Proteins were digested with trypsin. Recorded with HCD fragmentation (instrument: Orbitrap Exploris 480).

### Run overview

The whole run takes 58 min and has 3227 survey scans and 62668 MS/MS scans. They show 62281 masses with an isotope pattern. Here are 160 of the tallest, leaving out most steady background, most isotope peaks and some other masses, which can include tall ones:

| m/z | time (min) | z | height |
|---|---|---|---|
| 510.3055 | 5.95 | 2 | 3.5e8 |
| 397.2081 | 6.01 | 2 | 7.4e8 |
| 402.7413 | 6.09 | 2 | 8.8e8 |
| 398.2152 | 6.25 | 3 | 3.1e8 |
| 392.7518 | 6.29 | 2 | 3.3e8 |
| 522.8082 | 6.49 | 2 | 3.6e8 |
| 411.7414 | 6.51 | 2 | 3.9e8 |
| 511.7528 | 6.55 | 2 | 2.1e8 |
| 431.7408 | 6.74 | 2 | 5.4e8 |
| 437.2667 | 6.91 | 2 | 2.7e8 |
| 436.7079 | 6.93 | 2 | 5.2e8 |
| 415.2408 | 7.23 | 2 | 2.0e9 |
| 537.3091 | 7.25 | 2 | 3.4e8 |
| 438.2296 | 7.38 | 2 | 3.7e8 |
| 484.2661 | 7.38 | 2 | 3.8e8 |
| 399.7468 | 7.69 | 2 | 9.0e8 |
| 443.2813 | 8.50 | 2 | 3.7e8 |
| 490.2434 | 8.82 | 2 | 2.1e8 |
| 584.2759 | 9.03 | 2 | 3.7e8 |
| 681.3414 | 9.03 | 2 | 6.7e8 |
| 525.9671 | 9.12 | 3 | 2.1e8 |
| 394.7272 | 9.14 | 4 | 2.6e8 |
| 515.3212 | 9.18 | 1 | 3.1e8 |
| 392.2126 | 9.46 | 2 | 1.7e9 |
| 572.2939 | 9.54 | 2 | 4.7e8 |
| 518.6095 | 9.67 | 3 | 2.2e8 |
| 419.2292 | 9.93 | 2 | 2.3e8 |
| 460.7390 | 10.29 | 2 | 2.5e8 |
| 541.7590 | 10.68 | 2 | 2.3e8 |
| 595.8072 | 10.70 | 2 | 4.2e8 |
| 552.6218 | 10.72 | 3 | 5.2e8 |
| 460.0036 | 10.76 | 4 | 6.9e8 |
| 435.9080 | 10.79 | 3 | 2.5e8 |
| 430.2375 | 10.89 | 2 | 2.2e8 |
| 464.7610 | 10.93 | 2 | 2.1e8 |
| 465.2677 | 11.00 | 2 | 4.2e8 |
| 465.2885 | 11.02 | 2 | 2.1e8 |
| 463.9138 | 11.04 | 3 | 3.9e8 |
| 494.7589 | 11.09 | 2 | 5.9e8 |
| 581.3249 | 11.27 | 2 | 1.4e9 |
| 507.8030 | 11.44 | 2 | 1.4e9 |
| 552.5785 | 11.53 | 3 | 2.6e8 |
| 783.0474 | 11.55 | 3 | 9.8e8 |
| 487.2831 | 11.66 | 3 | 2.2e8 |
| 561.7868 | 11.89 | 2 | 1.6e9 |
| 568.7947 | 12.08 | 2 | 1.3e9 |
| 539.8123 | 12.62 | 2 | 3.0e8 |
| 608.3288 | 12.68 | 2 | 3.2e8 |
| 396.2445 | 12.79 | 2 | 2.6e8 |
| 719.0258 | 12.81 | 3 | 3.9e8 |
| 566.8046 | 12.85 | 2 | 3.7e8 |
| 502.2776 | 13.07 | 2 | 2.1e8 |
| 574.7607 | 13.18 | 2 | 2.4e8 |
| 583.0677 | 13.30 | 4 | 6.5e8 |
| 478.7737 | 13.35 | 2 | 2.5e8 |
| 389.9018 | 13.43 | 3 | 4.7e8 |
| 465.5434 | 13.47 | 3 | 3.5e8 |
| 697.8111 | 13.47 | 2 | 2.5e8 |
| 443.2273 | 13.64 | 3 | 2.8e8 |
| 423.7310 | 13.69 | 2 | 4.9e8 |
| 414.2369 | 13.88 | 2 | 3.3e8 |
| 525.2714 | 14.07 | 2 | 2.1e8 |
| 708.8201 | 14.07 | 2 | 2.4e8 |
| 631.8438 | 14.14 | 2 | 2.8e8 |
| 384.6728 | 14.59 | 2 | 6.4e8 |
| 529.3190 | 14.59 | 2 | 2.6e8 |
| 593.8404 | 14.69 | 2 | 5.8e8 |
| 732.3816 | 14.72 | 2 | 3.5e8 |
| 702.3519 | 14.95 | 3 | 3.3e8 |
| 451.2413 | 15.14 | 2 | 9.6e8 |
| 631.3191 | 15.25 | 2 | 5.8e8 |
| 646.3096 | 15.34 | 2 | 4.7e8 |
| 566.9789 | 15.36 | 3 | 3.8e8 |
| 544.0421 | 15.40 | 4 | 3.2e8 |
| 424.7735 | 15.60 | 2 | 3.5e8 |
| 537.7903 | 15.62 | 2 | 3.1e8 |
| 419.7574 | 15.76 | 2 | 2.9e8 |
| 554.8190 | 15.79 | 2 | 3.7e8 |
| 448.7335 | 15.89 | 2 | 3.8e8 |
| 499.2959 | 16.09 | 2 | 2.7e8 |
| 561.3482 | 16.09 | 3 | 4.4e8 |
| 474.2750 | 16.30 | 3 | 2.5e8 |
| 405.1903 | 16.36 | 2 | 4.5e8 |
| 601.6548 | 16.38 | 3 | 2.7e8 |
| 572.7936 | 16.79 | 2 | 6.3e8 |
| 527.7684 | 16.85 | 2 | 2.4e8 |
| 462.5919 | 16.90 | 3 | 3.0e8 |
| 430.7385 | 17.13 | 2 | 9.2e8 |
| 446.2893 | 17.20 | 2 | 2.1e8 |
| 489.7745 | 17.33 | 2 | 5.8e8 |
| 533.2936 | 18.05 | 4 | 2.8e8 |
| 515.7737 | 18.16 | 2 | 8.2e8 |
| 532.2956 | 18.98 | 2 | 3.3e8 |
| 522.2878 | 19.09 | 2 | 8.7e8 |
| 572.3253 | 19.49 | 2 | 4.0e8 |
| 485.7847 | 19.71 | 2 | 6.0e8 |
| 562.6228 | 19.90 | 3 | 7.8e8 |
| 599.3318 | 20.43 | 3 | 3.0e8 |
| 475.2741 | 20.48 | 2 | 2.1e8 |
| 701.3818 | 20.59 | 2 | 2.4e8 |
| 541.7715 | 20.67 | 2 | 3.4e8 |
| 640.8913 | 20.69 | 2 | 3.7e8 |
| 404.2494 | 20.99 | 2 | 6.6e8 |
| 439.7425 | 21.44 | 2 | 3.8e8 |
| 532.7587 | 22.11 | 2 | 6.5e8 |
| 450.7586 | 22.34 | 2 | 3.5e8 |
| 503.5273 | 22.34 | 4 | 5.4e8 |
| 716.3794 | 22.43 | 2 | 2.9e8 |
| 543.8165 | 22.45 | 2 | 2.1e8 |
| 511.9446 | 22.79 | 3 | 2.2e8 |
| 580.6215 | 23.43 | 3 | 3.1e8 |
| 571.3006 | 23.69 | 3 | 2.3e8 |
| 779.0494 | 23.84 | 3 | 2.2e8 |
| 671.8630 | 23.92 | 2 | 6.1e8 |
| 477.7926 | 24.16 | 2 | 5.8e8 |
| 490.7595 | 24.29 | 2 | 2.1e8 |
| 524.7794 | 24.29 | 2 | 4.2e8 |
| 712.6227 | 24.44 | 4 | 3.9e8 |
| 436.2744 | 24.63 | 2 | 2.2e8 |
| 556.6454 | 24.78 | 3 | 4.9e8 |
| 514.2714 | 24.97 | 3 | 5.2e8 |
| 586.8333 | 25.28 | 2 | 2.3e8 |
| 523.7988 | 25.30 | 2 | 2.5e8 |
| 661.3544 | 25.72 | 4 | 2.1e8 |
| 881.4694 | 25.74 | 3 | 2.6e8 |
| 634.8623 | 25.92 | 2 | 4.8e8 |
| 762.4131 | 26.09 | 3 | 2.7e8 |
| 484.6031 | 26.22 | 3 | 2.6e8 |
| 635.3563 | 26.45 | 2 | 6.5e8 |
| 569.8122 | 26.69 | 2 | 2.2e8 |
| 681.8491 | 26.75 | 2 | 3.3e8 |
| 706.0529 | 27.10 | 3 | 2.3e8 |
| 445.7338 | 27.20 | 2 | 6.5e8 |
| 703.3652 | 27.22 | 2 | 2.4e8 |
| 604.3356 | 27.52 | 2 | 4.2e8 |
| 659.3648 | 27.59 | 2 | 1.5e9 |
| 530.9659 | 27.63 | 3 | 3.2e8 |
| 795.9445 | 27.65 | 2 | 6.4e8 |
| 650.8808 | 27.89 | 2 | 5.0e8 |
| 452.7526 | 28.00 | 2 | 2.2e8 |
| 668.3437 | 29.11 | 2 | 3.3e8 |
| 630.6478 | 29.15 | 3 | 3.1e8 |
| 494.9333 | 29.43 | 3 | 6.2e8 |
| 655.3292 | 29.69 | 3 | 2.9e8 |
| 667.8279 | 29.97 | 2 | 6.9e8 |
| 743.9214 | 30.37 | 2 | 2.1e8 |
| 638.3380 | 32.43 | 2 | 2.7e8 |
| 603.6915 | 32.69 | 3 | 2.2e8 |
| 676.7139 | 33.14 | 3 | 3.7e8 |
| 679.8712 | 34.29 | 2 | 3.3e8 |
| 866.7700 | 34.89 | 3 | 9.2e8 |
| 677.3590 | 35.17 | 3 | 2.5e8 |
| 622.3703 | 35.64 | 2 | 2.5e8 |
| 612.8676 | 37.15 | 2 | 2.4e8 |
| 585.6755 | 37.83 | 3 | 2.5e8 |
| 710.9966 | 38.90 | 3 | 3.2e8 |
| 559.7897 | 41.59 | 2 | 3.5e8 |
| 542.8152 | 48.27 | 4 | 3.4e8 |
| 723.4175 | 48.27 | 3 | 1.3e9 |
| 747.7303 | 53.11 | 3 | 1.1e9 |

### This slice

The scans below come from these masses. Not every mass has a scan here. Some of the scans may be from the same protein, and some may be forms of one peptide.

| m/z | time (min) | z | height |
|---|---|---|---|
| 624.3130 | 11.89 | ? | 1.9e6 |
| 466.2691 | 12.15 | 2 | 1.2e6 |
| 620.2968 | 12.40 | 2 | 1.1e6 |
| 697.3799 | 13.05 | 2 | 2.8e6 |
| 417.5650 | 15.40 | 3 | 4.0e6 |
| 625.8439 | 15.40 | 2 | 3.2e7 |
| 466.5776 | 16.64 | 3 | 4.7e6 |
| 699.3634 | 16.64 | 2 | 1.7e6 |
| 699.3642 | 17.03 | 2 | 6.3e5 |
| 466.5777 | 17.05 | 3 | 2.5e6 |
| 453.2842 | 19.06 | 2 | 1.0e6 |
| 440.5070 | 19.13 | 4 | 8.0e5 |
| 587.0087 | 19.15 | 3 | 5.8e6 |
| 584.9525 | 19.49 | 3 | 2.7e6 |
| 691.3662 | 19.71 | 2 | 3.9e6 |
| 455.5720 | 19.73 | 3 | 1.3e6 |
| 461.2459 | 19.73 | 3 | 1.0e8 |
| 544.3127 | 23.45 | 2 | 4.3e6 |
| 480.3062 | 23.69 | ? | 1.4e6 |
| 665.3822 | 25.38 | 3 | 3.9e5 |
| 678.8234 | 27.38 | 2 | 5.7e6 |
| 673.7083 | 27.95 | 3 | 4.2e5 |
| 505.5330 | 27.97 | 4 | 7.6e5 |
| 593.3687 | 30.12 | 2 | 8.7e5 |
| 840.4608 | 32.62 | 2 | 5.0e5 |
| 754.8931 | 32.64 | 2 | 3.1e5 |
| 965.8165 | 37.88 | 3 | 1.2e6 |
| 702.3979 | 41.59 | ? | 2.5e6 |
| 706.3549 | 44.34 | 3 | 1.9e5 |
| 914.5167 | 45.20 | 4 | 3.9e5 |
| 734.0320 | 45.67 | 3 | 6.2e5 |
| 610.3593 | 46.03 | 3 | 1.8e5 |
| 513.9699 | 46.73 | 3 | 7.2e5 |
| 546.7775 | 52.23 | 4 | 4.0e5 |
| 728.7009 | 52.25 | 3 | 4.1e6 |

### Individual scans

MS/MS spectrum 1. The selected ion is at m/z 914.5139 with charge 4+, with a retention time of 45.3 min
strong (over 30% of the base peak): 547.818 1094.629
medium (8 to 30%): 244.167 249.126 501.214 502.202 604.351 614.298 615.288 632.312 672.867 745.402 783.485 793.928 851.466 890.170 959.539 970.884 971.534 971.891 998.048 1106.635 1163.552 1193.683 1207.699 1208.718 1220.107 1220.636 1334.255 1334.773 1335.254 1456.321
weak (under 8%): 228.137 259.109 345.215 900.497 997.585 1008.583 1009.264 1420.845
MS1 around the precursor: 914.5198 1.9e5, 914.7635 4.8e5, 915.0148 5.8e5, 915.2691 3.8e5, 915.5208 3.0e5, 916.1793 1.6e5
Peak assignments: 244.167 = y2; 783.485 = y7; 997.585 = y9; 1094.629 = y10; 547.818 = y10^2; 1207.699 = y11; 604.351 = y11^2; 1334.255 = y25^2; 970.884 = y28^3; 1008.583 = y29^3; 632.312 = b6; 745.402 = b7; 259.109 = b2-18; 501.214 = b5-18; 502.202 = b5-17; 614.298 = b6-18; 615.288 = b6-17; 249.126 = a2; 228.137 = int. NL
First choice: EFGANLIATAPSVVYKVETLSGTVIPVDNPSKLPK (prob. 60%)

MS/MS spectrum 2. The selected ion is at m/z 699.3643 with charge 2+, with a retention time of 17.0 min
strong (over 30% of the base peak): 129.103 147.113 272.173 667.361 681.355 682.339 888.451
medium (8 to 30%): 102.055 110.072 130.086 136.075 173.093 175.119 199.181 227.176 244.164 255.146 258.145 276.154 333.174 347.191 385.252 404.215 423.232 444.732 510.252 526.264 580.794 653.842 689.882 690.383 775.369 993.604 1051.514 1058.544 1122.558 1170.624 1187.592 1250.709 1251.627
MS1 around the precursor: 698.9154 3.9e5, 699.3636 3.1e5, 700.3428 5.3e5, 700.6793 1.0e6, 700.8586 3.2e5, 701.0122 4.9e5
Peak assignments: 147.113 = y1; 276.154 = y2; 347.191 = y3; 510.252 = y4; 775.369 = b6; 888.451 = b7; 444.732 = b7^2; 1051.514 = b8; 526.264 = b8^2; 1122.558 = b9; 129.103 = y1-18; 130.086 = y1-17; 258.145 = y2-18; 667.361 = parent-64^2; 102.055 = immonium E; 136.075 = immonium Y
First choice: M[+15.9949]TRLEQIYAEK (prob. 99%)
Probably mixed in: LILTRPAVEAGEK/2 at m/z 698.92, with 227.176 = b2; 333.174 = y3; 404.215 = y4; 993.604 = b9; 1250.709 = b12

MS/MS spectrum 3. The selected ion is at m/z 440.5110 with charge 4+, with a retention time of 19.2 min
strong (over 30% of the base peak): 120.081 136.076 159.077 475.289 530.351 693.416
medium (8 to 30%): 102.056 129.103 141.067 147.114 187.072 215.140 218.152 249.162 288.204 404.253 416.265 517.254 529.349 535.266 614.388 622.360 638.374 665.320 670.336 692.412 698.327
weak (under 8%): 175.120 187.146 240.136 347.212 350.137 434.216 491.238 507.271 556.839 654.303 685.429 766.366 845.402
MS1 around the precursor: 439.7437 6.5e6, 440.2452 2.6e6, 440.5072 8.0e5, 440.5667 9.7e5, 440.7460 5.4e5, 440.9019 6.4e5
Peak assignments: 147.114 = y1; 614.388 = y5; 685.429 = y6; 556.839 = y10^2; 638.374 = y11^2; 129.103 = y1-18; 215.140 = a2; 102.056 = immonium E; 136.076 = immonium Y
First choice: LEQIYAEKVAPELKK (prob. 90%)
Probably mixed in: NRYTYFASVAK/3 at m/z 440.57, with 218.152 = y2; 404.253 = y4; 434.216 = b3; 475.289 = y5; 535.266 = b4; 622.360 = y6; 698.327 = b5; 845.402 = b6

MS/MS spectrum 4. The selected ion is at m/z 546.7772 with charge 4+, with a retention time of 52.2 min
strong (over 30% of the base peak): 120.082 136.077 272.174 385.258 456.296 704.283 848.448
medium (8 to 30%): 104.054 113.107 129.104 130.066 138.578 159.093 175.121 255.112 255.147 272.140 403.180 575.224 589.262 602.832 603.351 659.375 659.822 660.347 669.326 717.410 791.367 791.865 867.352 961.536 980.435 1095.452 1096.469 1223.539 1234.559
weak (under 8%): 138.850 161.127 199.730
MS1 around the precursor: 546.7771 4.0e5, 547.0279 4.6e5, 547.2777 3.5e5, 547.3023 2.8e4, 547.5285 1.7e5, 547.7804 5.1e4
Peak assignments: 175.121 = y1; 272.174 = y2; 385.258 = y3; 456.296 = y4; 717.410 = y6; 848.448 = y7; 961.536 = y8; 602.832 = y10^2; 659.375 = y11^2; 272.140 = b2; 403.180 = b3; 589.262 = b4; 704.283 = b5; 867.352 = b6; 980.435 = b7; 1095.452 = b8; 791.367 = b12^2; 255.147 = y2-17; 255.112 = b2-17; 659.822 = b10-18^2; 104.054 = immonium M; 120.082 = immonium F; 136.077 = immonium Y; 159.093 = immonium W; 791.865 = b12^2 13C
First choice: DRMWDYLDKLMNFALPR (prob. 99%)

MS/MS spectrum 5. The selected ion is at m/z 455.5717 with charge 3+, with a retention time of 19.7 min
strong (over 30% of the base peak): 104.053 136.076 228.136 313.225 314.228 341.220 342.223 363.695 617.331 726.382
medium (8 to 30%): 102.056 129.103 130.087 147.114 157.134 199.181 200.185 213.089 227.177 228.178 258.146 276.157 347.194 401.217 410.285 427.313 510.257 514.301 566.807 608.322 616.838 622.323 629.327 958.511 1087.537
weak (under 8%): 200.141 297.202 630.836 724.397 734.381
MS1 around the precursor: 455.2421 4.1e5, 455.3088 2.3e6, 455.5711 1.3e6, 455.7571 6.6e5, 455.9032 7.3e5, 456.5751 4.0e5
Against scan 2, the neutral mass is about 33.02 Da lighter. The peaks in common include scan 2's y1, y2, y3 and y4.
Peak assignments: 147.114 = y1; 276.157 = y2; 347.194 = y3; 510.257 = y4; 734.381 = y6; 566.807 = y9^2; 617.331 = y10^2; 129.103 = y1-18; 130.087 = y1-17; 258.146 = y2-18; 608.322 = y10-18^2; 102.056 = immonium E; 104.053 = immonium M; 136.076 = immonium Y
First choice: MTRLEQ[-17.0265]IYAEK (prob. 65%)

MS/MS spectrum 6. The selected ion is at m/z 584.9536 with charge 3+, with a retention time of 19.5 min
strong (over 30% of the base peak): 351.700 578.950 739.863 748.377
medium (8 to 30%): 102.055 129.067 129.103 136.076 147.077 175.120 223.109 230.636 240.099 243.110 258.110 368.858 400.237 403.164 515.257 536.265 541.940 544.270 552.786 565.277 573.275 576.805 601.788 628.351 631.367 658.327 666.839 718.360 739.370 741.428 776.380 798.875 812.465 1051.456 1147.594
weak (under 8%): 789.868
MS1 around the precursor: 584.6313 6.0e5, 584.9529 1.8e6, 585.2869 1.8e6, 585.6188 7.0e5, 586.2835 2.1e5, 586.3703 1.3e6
Peak assignments: 175.120 = y1; 230.636 = y3^2; 351.700 = y5^2; 552.786 = y8^2; 666.839 = y10^2; 748.377 = y11^2; 541.940 = y12^3; 258.110 = b2; 1051.456 = b8; 789.868 = b12^2; 544.270 = y8-17^2; 601.788 = y9-17^2; 658.327 = y10-17^2; 739.370 = y11-18^2; 739.863 = y11-17^2; 240.099 = b2-18; 403.164 = b3-18; 102.055 = a1; 578.950 = parent-18^3; 136.076 = immonium Y
First choice: EQYLDRMDLERER (prob. 99%)

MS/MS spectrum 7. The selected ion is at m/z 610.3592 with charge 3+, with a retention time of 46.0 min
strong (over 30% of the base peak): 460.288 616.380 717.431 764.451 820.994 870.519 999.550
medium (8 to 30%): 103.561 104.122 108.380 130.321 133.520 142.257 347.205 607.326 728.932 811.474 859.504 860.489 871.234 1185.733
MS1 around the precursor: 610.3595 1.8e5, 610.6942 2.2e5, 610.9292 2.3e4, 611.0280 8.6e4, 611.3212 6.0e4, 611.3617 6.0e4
Peak assignments: 347.205 = y3; 460.288 = y4; 616.380 = y6; 717.431 = y7; 1185.733 = y11; 728.932 = y13^2; 764.451 = y14^2; 820.994 = y15^2; 870.519 = b8; 999.550 = b9
First choice: STLADRILEITGVITAR (prob. 99%)

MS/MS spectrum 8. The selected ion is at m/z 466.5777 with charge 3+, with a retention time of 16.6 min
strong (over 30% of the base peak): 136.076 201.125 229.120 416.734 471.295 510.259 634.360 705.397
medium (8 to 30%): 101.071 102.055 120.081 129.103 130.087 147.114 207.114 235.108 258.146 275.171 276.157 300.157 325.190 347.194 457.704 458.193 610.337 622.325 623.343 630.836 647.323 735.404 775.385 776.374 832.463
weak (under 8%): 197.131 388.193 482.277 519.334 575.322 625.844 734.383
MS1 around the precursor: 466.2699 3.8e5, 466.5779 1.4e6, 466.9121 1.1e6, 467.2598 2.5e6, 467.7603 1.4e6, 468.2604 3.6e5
Same neutral mass as scan 2, at another charge and at about the same time. Recurring here: that scan's b6, y1, y2, y3 and y4.
Peak assignments: 147.114 = y1; 276.157 = y2; 347.194 = y3; 510.259 = y4; 623.343 = y5; 575.322 = y9^2; 625.844 = y10^2; 647.323 = b5; 775.385 = b6; 388.193 = b6^2; 129.103 = y1-18; 130.087 = y1-17; 258.146 = y2-18; 734.383 = y6-17; 101.071 = immonium Q; 102.055 = immonium E; 136.076 = immonium Y
First choice: M[+15.9949]TRLEQIYAEK (prob. 99%)

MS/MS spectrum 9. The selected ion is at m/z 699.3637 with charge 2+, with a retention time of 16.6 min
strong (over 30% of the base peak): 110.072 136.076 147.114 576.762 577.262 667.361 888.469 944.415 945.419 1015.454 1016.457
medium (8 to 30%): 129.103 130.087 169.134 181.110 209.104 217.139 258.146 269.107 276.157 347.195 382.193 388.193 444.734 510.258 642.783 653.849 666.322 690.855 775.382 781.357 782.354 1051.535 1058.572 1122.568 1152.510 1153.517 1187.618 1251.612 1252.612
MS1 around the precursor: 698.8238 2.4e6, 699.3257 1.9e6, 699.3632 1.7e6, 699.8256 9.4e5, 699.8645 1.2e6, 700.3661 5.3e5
Same precursor as scan 2 and at about the same time. Recurring here: scan 2's b7, b7^2, b8, b9, y1, y2, y3 and y4.
Peak assignments: 147.114 = y1; 276.157 = y2; 347.195 = y3; 510.258 = y4; 775.382 = b6; 388.193 = b6^2; 888.469 = b7; 444.734 = b7^2; 1051.535 = b8; 1122.568 = b9; 1251.612 = b10; 129.103 = y1-18; 130.087 = y1-17; 258.146 = y2-18; 1058.572 = b9-64; 1187.618 = b10-64; 667.361 = parent-64^2; 690.855 = parent-17^2; 136.076 = immonium Y; 1252.612 = b10 13C
First choice: M[+15.9949]TRLEQIYAEK (prob. 99%)
Probably mixed in: IMHAYDQEFSR/2 at m/z 698.82, with 382.193 = b3; 666.322 = y5; 781.357 = y6; 944.415 = y7; 1015.454 = y8; 1152.510 = y9

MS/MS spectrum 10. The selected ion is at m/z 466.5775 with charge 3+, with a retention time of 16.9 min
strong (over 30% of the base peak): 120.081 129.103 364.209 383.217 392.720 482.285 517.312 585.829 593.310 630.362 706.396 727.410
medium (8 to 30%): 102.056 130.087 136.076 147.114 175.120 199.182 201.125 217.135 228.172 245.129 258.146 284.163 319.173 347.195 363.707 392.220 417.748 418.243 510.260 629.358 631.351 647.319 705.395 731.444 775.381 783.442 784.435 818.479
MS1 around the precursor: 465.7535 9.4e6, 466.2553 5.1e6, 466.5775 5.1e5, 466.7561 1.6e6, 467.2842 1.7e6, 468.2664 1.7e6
The same precursor as scan 8 and at about the same time. Recurring here: that scan's b5, b6, y1, y3 and y4.
Peak assignments: 147.114 = y1; 347.195 = y3; 510.260 = y4; 647.319 = b5; 775.381 = b6; 129.103 = y1-18; 130.087 = y1-17; 258.146 = y2-18; 102.056 = immonium E; 136.076 = immonium Y
First choice: M[+15.9949]TRLEQIYAEK (prob. 90%)
Probably mixed in: LSTLVVGSR/2 at m/z 466.28, with 175.120 = y1; 201.125 = b2; 319.173 = y3; 418.243 = y4; 517.312 = y5; 731.444 = y7; 818.479 = y8

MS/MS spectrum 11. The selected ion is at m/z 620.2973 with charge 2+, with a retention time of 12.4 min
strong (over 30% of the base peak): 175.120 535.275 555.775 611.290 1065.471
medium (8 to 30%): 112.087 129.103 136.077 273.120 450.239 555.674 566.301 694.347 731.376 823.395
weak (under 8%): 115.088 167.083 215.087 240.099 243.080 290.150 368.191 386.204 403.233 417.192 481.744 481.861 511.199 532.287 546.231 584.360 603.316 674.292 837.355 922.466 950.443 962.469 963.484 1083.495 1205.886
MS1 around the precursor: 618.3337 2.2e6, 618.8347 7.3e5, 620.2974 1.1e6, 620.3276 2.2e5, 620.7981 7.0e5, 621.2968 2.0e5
Peak assignments: 175.120 = y1; 290.150 = y2; 403.233 = y3; 566.301 = y4; 694.347 = y5; 823.395 = y6; 555.775 = y8^2; 417.192 = b3; 546.231 = b4; 674.292 = b5; 837.355 = b6; 950.443 = b7; 1065.471 = b8; 273.120 = y2-17; 386.204 = y3-17; 962.469 = y7-17; 481.744 = y7-17^2; 243.080 = b2-18; 611.290 = parent-18^2; 112.087 = immonium R-17; 136.077 = immonium Y
First choice: EMREQYLDR (prob. 99%)

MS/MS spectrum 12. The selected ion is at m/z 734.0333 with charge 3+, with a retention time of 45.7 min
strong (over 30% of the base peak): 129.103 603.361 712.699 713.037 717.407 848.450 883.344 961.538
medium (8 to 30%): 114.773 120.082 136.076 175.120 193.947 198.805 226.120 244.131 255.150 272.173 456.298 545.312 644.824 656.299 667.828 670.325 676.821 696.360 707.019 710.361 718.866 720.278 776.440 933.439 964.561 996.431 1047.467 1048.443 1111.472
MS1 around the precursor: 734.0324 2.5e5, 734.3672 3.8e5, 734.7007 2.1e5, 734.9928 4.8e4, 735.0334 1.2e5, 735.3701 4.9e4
Against scan 4, the neutral mass is about 16.00 Da heavier. Shared peaks include scan 4's y1, y2, y4, y6, y7 and y8. Moved by the same mass: scan 4's b5 to 720.278, b6 to 883.344, b7 to 996.431, b8 to 1111.472.
Peak assignments: 175.120 = y1; 272.173 = y2; 456.298 = y4; 603.361 = y5; 717.407 = y6; 848.450 = y7; 961.538 = y8; 545.312 = y9^2; 720.278 = b5; 883.344 = b6; 996.431 = b7; 1111.472 = b8; 676.821 = b10^2; 255.150 = y2-17; 712.699 = parent-64^3; 244.131 = int. DK; 120.082 = immonium F; 136.076 = immonium Y; 713.037 = parent-64^3 13C
First choice: DRM[+15.9949]WDYLDKLMNFALPR (prob. 99%)

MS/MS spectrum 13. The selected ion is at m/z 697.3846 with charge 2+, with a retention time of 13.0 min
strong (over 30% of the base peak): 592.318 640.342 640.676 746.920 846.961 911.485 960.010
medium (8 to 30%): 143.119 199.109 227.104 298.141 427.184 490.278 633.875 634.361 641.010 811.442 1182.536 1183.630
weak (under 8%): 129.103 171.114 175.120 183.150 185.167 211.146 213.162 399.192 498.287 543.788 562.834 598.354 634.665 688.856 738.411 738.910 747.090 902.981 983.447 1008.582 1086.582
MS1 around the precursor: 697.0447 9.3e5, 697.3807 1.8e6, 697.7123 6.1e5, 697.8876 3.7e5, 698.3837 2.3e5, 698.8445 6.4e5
Peak assignments: 175.120 = y1; 490.278 = y4; 1086.582 = y10; 543.788 = y10^2; 1183.630 = y11; 592.318 = y11^2; 211.146 = b2; 183.150 = a2
First choice: IPPPKGQADAPFR (prob. 50%)

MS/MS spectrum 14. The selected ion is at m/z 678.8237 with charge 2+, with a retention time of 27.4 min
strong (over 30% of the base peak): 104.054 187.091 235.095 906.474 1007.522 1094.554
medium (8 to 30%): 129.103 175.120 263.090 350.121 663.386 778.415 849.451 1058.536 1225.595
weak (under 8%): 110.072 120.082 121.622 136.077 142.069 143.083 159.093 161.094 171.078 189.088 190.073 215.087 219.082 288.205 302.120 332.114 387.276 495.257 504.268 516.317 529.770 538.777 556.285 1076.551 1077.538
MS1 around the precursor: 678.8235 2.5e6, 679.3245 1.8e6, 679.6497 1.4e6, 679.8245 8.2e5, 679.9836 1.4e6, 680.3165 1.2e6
Peak assignments: 175.120 = y1; 288.205 = y2; 387.276 = y3; 516.317 = y4; 663.386 = y5; 778.415 = y6; 849.451 = y7; 906.474 = y8; 1007.522 = y9; 504.268 = y9^2; 1094.554 = y10; 1225.595 = y11; 263.090 = b2; 350.121 = b3; 495.257 = y9-18^2; 1076.551 = y10-18; 538.777 = y10-18^2; 332.114 = b3-18; 235.095 = a2; 161.094 = int. ST-28; 171.078 = int. ST-18; 189.088 = int. ST; 219.082 = int. MS; 104.054 = immonium M; 120.082 = immonium F
First choice: MMSTGADFEVIR (prob. 99%)

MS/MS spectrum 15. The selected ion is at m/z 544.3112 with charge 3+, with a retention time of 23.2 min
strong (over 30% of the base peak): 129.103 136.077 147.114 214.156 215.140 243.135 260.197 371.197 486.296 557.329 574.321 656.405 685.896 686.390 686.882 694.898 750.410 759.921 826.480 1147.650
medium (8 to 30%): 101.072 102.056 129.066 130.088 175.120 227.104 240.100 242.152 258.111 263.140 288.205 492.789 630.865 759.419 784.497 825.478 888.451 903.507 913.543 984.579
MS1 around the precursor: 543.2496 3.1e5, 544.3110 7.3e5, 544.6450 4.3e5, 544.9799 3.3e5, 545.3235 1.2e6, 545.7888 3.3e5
Relative to scan 3, the neutral mass is about 128.10 Da lighter. Shared peaks include that scan's y1. Moved by the same mass, divided by the ion's charge: that scan's y5 to 486.296 (y4 here), y6 to 557.329 (y5 here), y10^2 to 492.789 (y9^2 here), y11^2 to 574.321 (y10^2 here).
Peak assignments: 147.114 = y1; 260.197 = y2; 486.296 = y4; 557.329 = y5; 656.405 = y6; 784.497 = y7; 913.543 = y8; 984.579 = y9; 492.789 = y9^2; 1147.650 = y10; 574.321 = y10^2; 630.865 = y11^2; 694.898 = y12^2; 759.419 = y13^2; 243.135 = b2; 371.197 = b3; 129.103 = y1-18; 130.088 = y1-17; 685.896 = y12-18^2; 686.390 = y12-17^2; 750.410 = y13-18^2; 215.140 = a2; 214.156 = int. QI-28; 227.104 = int. PE; 240.100 = int. EQ-18; 242.152 = int. QI; 258.111 = int. EQ; 101.072 = immonium Q; 102.056 = immonium E; 136.077 = immonium Y; 759.921 = y13^2 13C
First choice: LEQIYAEKVAPELK (prob. 99%)

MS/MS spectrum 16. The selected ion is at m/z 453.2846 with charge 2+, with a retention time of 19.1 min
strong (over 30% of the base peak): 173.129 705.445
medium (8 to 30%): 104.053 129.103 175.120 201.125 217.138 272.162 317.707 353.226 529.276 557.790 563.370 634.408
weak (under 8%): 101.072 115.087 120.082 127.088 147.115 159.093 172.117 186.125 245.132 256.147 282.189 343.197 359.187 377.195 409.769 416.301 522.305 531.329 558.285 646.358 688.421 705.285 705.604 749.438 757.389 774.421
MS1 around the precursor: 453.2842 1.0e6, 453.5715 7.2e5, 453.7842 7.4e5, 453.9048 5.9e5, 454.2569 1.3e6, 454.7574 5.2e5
Peak assignments: 175.120 = y1; 416.301 = y3; 563.370 = y4; 282.189 = y4^2; 634.408 = y5; 317.707 = y5^2; 705.445 = y6; 353.226 = y6^2; 409.769 = y7^2; 201.125 = b2; 272.162 = b3; 343.197 = b4; 688.421 = y6-17; 173.129 = a2; 120.082 = immonium F
First choice: SIAAFKLR (prob. 80%); or SIAAFKIR (prob. 20%)

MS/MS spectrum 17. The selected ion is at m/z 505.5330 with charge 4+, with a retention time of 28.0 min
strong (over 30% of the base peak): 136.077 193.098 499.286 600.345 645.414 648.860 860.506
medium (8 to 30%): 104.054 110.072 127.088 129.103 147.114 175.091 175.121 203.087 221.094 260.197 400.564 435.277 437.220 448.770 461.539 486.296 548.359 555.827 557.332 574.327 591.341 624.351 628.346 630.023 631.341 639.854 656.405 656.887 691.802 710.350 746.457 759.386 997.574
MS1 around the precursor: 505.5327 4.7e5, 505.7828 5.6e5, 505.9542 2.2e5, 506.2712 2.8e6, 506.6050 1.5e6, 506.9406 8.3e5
Compared with scan 15, this peptide measures about 388.19 Da heavier. Shared peaks include that scan's y1, y2, y4, y5, y6 and y10^2. Moved by the same mass: scan 15's b3 to 759.386 (b6 here).
Peak assignments: 147.114 = y1; 260.197 = y2; 486.296 = y4; 557.332 = y5; 656.405 = y6; 574.327 = y10^2; 630.023 = y16^3; 759.386 = b6; 129.103 = y1-18; 448.770 = y8-17^2; 104.054 = immonium M; 136.077 = immonium Y
First choice: MTRLEQIYAEKVAPELK (prob. 99%)
Probably mixed in: GYDALHNTPLFIR/3 at m/z 506.27, with 175.121 = y1; 221.094 = b2; 435.277 = y3; 548.359 = y4; 645.414 = y5; 746.457 = y6; 860.506 = y7

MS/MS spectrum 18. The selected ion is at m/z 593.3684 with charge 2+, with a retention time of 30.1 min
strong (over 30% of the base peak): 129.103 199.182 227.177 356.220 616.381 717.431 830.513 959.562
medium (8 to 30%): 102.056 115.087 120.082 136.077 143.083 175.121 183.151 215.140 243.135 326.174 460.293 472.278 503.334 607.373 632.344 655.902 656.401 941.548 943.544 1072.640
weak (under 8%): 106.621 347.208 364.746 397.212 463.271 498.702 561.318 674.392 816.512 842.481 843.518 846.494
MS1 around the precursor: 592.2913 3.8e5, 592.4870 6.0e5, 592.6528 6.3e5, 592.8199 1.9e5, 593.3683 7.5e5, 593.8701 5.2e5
Relative to scan 7, this peptide measures about 643.33 Da lighter. Recurring here: that scan's y3, y4, y6 and y7. Shifted by that mass: that scan's b9 to 356.220 (b3 here).
Peak assignments: 175.121 = y1; 347.208 = y3; 460.293 = y4; 616.381 = y6; 717.431 = y7; 830.513 = y8; 959.562 = y9; 1072.640 = y10; 227.177 = b2; 356.220 = b3; 941.548 = y9-18; 199.182 = a2; 215.140 = int. IT; 243.135 = int. LE; 102.056 = immonium E
First choice: ILEITGVITAR (prob. 99%)

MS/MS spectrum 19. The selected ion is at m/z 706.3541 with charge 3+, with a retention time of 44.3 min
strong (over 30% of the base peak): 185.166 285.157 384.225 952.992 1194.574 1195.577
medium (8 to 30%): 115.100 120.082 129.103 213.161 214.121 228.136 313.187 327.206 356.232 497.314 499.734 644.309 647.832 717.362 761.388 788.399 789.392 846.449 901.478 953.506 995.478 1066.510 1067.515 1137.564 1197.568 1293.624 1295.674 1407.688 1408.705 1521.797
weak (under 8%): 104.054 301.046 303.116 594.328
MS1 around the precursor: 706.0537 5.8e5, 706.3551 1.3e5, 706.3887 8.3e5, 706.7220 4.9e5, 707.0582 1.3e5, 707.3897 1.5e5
Peak assignments: 717.362 = y7; 788.399 = y8; 901.478 = y9; 303.116 = b3; 644.309 = b6; 104.054 = immonium M; 120.082 = immonium F
First choice: MGNVELPQEAFLAALRAGDD (prob. 90%)
Probably mixed in: IVGGVAVINVGAATETEMKEK/3 at m/z 706.05, with 213.161 = b2; 327.206 = b4; 497.314 = b6; 995.478 = y8; 1137.564 = y10; 1194.574 = y11; 1407.688 = y13

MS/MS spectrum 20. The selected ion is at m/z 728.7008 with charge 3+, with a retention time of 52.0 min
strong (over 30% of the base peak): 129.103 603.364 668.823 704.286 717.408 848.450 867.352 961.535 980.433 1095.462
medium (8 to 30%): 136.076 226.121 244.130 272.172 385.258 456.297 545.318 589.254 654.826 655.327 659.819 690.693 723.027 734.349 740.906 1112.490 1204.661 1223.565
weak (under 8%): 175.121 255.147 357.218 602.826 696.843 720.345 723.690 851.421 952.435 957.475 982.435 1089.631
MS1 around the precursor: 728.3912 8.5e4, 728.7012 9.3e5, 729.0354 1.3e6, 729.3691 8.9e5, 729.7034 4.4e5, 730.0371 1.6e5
The same neutral mass as scan 4, in a different charge state and at about the same time. Shared peaks include scan 4's y1, y2, y3, y4, y6, y7, y8 and y10^2.
Peak assignments: 175.121 = y1; 272.172 = y2; 385.258 = y3; 456.297 = y4; 603.364 = y5; 717.408 = y6; 848.450 = y7; 961.535 = y8; 1089.631 = y9; 545.318 = y9^2; 1204.661 = y10; 602.826 = y10^2; 740.906 = y12^2; 589.254 = b4; 704.286 = b5; 867.352 = b6; 980.433 = b7; 1095.462 = b8; 1223.565 = b9; 668.823 = b10^2; 734.349 = b11^2; 255.147 = y2-17; 659.819 = b10-18^2; 952.435 = a7; 723.027 = parent-17^3; 244.130 = int. DK; 357.218 = int. LDK; 136.076 = immonium Y
First choice: DRMWDYLDKLMNFALPR (prob. 99%)

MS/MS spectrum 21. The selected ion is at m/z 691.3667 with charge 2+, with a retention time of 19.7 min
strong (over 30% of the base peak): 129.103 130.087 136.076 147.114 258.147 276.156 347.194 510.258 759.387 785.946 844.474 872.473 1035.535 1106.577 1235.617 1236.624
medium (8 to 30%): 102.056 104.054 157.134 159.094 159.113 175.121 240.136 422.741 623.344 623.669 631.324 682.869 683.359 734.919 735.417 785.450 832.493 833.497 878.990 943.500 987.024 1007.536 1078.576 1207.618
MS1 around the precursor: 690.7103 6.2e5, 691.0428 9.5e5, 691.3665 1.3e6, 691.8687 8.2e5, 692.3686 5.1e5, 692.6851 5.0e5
Against scan 10, this peptide measures about 15.99 Da lighter. The peaks in common include that scan's y1, y3 and y4. Moved by the same mass: scan 10's b5 to 631.324, b6 to 759.387.
Peak assignments: 147.114 = y1; 276.156 = y2; 347.194 = y3; 510.258 = y4; 623.344 = y5; 631.324 = b5; 759.387 = b6; 872.473 = b7; 1035.535 = b8; 1106.577 = b9; 1235.617 = b10; 129.103 = y1-18; 130.087 = y1-17; 258.147 = y2-18; 844.474 = a7; 1007.536 = a8; 1078.576 = a9; 1207.618 = a10; 102.056 = immonium E; 104.054 = immonium M; 136.076 = immonium Y; 1236.624 = b10 13C
First choice: MTRLEQIYAEK (prob. 99%)

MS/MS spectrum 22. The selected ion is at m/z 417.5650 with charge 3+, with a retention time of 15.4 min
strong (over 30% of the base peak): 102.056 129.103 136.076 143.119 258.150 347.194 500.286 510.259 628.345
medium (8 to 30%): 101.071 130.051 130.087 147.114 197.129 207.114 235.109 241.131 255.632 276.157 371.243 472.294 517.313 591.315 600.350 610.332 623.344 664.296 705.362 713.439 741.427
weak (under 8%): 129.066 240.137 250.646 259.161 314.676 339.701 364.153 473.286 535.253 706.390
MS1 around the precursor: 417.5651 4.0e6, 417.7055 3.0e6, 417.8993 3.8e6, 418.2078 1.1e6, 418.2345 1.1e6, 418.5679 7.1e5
Relative to scan 21, the neutral mass is about 131.05 Da lighter. Shared peaks include scan 21's y1, y2, y3, y4 and y5. Moved by the same mass: scan 21's b5 to 500.286 (b4 here), b6 to 628.345 (b5 here), b7 to 741.427 (b6 here).
Peak assignments: 147.114 = y1; 276.157 = y2; 347.194 = y3; 510.259 = y4; 255.632 = y4^2; 623.344 = y5; 371.243 = b3; 500.286 = b4; 250.646 = b4^2; 628.345 = b5; 314.676 = b5^2; 741.427 = b6; 129.103 = y1-18; 130.087 = y1-17; 241.131 = b2-17; 610.332 = b5-18; 472.294 = a4; 600.350 = a5; 713.439 = a6; 207.114 = int. YA-28; 235.109 = int. YA; 364.153 = int. YAE; 101.071 = immonium Q; 102.056 = immonium E; 136.076 = immonium Y
First choice: TRLEQIYAEK (prob. 99%)

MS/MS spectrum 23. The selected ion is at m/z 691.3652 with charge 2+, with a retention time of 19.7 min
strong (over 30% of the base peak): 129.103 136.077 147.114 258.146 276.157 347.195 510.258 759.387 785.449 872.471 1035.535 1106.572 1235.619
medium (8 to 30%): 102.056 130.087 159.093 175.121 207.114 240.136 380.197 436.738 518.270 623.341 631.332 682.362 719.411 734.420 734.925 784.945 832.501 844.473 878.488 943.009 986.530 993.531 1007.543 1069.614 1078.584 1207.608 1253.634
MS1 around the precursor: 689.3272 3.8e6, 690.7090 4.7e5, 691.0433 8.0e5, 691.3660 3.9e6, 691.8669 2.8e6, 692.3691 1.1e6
The same precursor as scan 21 and at about the same time. Recurring here: scan 21's b8, b9, b10, y1, y2, y3, y4 and y5.
Peak assignments: 147.114 = y1; 276.157 = y2; 347.195 = y3; 510.258 = y4; 623.341 = y5; 993.531 = y8; 631.332 = b5; 759.387 = b6; 380.197 = b6^2; 872.471 = b7; 436.738 = b7^2; 1035.535 = b8; 518.270 = b8^2; 1106.572 = b9; 1235.619 = b10; 129.103 = y1-18; 130.087 = y1-17; 258.146 = y2-18; 844.473 = a7; 1007.543 = a8; 1078.584 = a9; 682.362 = parent-18^2; 102.056 = immonium E; 136.077 = immonium Y
First choice: MTRLEQIYAEK (prob. 99%)

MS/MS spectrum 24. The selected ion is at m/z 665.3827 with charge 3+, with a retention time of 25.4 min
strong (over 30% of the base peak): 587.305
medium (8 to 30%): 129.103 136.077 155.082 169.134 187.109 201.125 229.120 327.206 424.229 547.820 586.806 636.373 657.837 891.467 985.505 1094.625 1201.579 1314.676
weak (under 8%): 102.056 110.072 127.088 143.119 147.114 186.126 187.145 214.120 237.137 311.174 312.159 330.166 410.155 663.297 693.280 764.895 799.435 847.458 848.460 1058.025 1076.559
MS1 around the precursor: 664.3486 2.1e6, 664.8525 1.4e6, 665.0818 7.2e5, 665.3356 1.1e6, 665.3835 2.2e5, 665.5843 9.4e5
Peak assignments: 147.114 = y1; 1094.625 = y10; 547.820 = y10^2; 229.120 = b2; 330.166 = b3; 587.305 = b6; 129.103 = y1-18; 312.159 = b3-18; 201.125 = a2; 102.056 = immonium E
First choice: VETLSGTVIPVDNPSKLPK (prob. 90%)

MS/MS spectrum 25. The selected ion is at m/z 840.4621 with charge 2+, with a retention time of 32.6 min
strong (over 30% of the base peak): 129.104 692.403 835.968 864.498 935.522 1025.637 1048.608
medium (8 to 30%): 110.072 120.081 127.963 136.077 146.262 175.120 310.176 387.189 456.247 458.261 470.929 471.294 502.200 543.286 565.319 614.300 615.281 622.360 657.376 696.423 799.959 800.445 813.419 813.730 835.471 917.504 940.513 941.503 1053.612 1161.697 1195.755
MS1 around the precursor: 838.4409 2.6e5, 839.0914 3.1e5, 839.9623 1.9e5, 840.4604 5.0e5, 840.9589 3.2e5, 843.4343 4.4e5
Peak assignments: 310.176 = y2; 692.403 = y6; 864.498 = y8; 935.522 = y9; 1048.608 = y10; 1161.697 = y11; 129.104 = y1-18; 917.504 = y9-18; 502.200 = b5-17; 614.300 = b6-18; 615.281 = b6-17; 120.081 = immonium F; 136.077 = immonium Y
First choice: EFGANLIATAPSVVYK (prob. 90%)

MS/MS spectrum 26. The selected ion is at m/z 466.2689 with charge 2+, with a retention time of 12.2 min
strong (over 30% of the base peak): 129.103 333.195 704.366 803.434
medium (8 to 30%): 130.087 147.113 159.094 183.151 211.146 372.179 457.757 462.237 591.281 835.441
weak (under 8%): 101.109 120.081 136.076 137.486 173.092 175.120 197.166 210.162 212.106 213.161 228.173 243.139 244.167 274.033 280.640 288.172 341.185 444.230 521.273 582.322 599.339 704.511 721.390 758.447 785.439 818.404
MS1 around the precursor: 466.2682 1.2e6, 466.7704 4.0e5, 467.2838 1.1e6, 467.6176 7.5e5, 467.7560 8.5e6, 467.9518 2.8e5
Peak assignments: 147.113 = y1; 333.195 = y2; 462.237 = y3; 591.281 = y4; 704.366 = y5; 803.434 = y6; 228.173 = b2; 599.339 = b5; 129.103 = y1-18; 130.087 = y1-17; 444.230 = y3-18; 210.162 = b2-18; 211.146 = b2-17; 582.322 = b5-17; 101.109 = a1; 457.757 = parent-17^2; 213.161 = int. VI; 372.179 = int. IEE; 159.094 = immonium W
First choice: KVIEEWK (prob. 99%)

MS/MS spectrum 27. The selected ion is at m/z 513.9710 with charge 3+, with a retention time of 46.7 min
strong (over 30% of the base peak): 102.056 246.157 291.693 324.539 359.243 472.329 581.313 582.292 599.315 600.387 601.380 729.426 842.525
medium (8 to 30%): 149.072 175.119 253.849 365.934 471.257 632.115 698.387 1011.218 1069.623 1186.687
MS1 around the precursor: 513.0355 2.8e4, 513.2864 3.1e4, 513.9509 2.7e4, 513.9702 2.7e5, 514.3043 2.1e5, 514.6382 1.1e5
Peak assignments: 175.119 = y1; 246.157 = y2; 359.243 = y3; 472.329 = y4; 600.387 = y5; 729.426 = y6; 842.525 = y7; 1069.623 = y10; 471.257 = b5; 599.315 = b7; 698.387 = b8; 581.313 = b7-18; 582.292 = b7-17; 102.056 = immonium E
First choice: TGVNVGAVLEQIIAR (prob. 99%)

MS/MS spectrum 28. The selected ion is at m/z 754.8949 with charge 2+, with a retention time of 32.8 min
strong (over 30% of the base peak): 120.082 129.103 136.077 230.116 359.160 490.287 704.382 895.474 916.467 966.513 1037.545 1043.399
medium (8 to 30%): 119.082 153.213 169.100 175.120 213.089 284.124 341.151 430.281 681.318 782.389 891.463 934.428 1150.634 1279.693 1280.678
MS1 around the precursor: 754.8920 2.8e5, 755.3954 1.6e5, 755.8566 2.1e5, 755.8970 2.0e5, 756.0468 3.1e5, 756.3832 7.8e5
Peak assignments: 175.120 = y1; 490.287 = y4; 782.389 = y6; 895.474 = y7; 966.513 = y8; 1037.545 = y9; 1150.634 = y10; 1279.693 = y11; 704.382 = y12^2; 230.116 = b2; 359.160 = b3; 213.089 = b2-17; 341.151 = b3-18; 120.082 = immonium F; 136.077 = immonium Y
First choice: TQEIAALYEPFAR (prob. 99%)

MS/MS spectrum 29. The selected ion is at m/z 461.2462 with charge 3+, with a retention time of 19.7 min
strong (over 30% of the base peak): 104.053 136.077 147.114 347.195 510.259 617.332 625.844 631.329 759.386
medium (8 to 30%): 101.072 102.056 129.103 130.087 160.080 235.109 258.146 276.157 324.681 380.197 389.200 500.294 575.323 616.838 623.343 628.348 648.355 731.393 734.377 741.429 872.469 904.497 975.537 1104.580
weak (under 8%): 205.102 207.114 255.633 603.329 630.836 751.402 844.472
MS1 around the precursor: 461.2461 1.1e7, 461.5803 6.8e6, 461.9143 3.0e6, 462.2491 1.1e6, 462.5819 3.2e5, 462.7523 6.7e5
The same neutral mass as scan 23, in a different charge state and at about the same time. The peaks in common include scan 23's b6, b6^2, b7, y1, y2, y3, y4 and y5.
Peak assignments: 147.114 = y1; 276.157 = y2; 347.195 = y3; 510.259 = y4; 255.633 = y4^2; 623.343 = y5; 751.402 = y6; 575.323 = y9^2; 625.844 = y10^2; 389.200 = b3; 631.329 = b5; 759.386 = b6; 380.197 = b6^2; 872.469 = b7; 129.103 = y1-18; 130.087 = y1-17; 258.146 = y2-18; 734.377 = y6-17; 616.838 = y10-18^2; 617.332 = y10-17^2; 205.102 = a2; 603.329 = a5; 731.393 = a6; 844.472 = a7; 207.114 = int. YA-28; 235.109 = int. YA; 101.072 = immonium Q; 102.056 = immonium E; 104.053 = immonium M; 136.077 = immonium Y
First choice: MTRLEQIYAEK (prob. 99%)

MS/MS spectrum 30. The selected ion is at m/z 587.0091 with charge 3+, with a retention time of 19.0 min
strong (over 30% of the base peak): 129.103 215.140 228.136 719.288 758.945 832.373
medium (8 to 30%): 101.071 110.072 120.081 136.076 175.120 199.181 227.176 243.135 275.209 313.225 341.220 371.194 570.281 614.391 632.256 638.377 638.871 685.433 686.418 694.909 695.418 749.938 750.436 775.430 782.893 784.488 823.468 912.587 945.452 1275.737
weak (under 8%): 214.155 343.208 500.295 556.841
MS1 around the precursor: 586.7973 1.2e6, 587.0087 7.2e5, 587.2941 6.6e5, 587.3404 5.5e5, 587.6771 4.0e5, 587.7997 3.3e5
The same neutral mass as scan 3, at another charge and at about the same time. The peaks in common include scan 3's y5, y6, y10^2 and y11^2.
Peak assignments: 275.209 = y2; 614.391 = y5; 685.433 = y6; 784.488 = y7; 912.587 = y8; 556.841 = y10^2; 1275.737 = y11; 638.377 = y11^2; 694.909 = y12^2; 758.945 = y13^2; 823.468 = y14^2; 243.135 = b2; 371.194 = b3; 129.103 = y1-18; 749.938 = y13-18^2; 750.436 = y13-17^2; 215.140 = a2; 101.071 = immonium Q; 136.076 = immonium Y
First choice: LEQIYAEKVAPELKK (prob. 99%)

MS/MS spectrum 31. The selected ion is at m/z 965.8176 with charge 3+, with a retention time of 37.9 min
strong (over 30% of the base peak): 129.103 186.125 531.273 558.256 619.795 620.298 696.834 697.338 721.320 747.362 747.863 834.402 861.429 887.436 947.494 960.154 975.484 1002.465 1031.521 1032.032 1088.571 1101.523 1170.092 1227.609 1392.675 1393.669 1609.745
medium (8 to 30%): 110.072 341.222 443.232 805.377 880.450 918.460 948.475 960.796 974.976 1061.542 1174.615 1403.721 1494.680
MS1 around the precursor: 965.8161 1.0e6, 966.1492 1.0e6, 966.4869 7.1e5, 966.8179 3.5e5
Peak assignments: 887.436 = y7; 1002.465 = y8; 1101.523 = y9; 619.795 = y10^2; 1392.675 = y12; 696.834 = y12^2; 747.362 = y13^2; 861.429 = y15^2; 974.976 = y17^2; 1031.521 = y18^2; 918.460 = y24^3; 443.232 = b5; 558.256 = b6; 721.320 = b7; 834.402 = b8; 947.494 = b9; 1061.542 = b10; 531.273 = b10^2; 1174.615 = b11; 1403.721 = y25-18^2; 960.154 = parent-17^3; 186.125 = int. GK; 341.222 = int. ILN; 110.072 = immonium H; 620.298 = y10^2 13C; 697.338 = y12^2 13C; 747.863 = y13^2 13C; 975.484 = y17^2 13C; 1032.032 = y18^2 13C; 1393.669 = y12 13C
First choice: AADGKDYILNLIDTPGHVDFSYEVSR (prob. 99%)

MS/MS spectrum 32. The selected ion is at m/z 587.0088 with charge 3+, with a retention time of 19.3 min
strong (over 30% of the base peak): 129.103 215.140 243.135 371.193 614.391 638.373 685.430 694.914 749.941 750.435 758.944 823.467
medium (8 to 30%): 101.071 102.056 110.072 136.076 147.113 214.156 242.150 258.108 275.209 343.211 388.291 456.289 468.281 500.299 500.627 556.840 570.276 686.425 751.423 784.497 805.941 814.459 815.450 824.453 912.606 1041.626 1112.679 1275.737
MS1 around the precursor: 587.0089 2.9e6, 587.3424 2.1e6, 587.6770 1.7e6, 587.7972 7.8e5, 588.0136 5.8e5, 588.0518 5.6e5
The same precursor as scan 30 and at about the same time. Recurring here: scan 30's y6, y7, y10^2, y11, y11^2, y12^2, y13^2 and y14^2.
Peak assignments: 147.113 = y1; 275.209 = y2; 388.291 = y3; 614.391 = y5; 685.430 = y6; 784.497 = y7; 1041.626 = y9; 1112.679 = y10; 556.840 = y10^2; 1275.737 = y11; 638.373 = y11^2; 694.914 = y12^2; 758.944 = y13^2; 823.467 = y14^2; 243.135 = b2; 371.193 = b3; 129.103 = y1-18; 749.941 = y13-18^2; 750.435 = y13-17^2; 814.459 = y14-18^2; 215.140 = a2; 214.156 = int. QI-28; 242.150 = int. QI; 258.108 = int. EQ; 468.281 = int. PELK; 101.071 = immonium Q; 102.056 = immonium E; 136.076 = immonium Y
First choice: LEQIYAEKVAPELKK (prob. 99%)

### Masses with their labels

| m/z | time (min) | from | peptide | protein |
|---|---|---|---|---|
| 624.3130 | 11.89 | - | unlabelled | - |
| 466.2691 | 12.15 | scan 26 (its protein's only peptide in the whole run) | KVIEEWK | Uncharacterized protein (A0A4P6HPV9) (rests on one peptide) |
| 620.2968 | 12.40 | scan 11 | EMREQYLDR | lepA |
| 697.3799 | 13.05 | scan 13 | IPPPKGQADAPFR (uncertain) | lepA, if the peptide is right |
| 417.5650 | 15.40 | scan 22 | TRLEQIYAEK | rplE |
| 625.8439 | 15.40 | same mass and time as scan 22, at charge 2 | TRLEQIYAEK | rplE |
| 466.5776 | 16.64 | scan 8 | M[+15.9949]TRLEQIYAEK | rplE |
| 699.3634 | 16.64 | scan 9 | M[+15.9949]TRLEQIYAEK | rplE |
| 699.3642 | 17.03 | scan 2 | M[+15.9949]TRLEQIYAEK | rplE |
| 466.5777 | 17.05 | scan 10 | M[+15.9949]TRLEQIYAEK | rplE |
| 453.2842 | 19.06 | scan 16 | SIAAFKLR (I or L uncertain) | rplE |
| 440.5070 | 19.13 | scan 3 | LEQIYAEKVAPELKK | rplE |
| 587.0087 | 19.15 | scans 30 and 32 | LEQIYAEKVAPELKK | rplE |
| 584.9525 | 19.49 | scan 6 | EQYLDRMDLERER | lepA |
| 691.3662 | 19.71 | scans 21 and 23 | MTRLEQIYAEK | rplE |
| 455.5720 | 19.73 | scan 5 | MTRLEQ[-17.0265]IYAEK (uncertain) | rplE, if the peptide is right |
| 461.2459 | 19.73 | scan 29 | MTRLEQIYAEK | rplE |
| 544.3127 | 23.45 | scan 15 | LEQIYAEKVAPELK | rplE |
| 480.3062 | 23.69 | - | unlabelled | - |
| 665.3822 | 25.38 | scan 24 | VETLSGTVIPVDNPSKLPK | lepA |
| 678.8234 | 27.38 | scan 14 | MMSTGADFEVIR | lepA |
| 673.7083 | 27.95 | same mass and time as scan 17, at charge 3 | MTRLEQIYAEKVAPELK | rplE |
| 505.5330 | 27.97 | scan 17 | MTRLEQIYAEKVAPELK | rplE |
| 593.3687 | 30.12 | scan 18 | ILEITGVITAR | lepA |
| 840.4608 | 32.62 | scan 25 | EFGANLIATAPSVVYK | lepA |
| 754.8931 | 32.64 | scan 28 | TQEIAALYEPFAR | lepA |
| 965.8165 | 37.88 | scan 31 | AADGKDYILNLIDTPGHVDFSYEVSR | lepA |
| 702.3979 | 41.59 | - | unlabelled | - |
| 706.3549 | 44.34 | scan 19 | MGNVELPQEAFLAALRAGDD | lepA |
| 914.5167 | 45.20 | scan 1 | EFGANLIATAPSVVYKVETLSGTVIPVDNPSKLPK (uncertain) | lepA, if the peptide is right |
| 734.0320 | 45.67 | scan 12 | DRM[+15.9949]WDYLDKLMNFALPR | rplE |
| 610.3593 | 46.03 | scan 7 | STLADRILEITGVITAR | lepA |
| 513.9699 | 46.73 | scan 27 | TGVNVGAVLEQIIAR | lepA |
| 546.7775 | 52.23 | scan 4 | DRMWDYLDKLMNFALPR | rplE |
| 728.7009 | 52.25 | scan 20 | DRMWDYLDKLMNFALPR | rplE |

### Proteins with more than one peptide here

- Scans 2, 3, 4, 8, 9, 10, 12, 15, 16, 17, 20, 21, 22, 23, 29, 30 and 32: 7 peptides of Large ribosomal subunit protein uL5 (rplE, A0A4P6HML8, Solidesulfovibrio carbinolicus). These scans cover residues 1-18, 73-80 and 94-110 of its 179 residues. Scan 5 may belong here too.
- Scans 6, 7, 11, 14, 18, 19, 24, 25, 27, 28 and 31: 11 peptides of Elongation factor 4 (lepA, A0A4P6HY67, Solidesulfovibrio carbinolicus). These scans cover residues 20-52, 67-92, 167-181, 227-238, 360-407 and 581-600 of its 600 residues. Scans 1 and 13 may belong here too.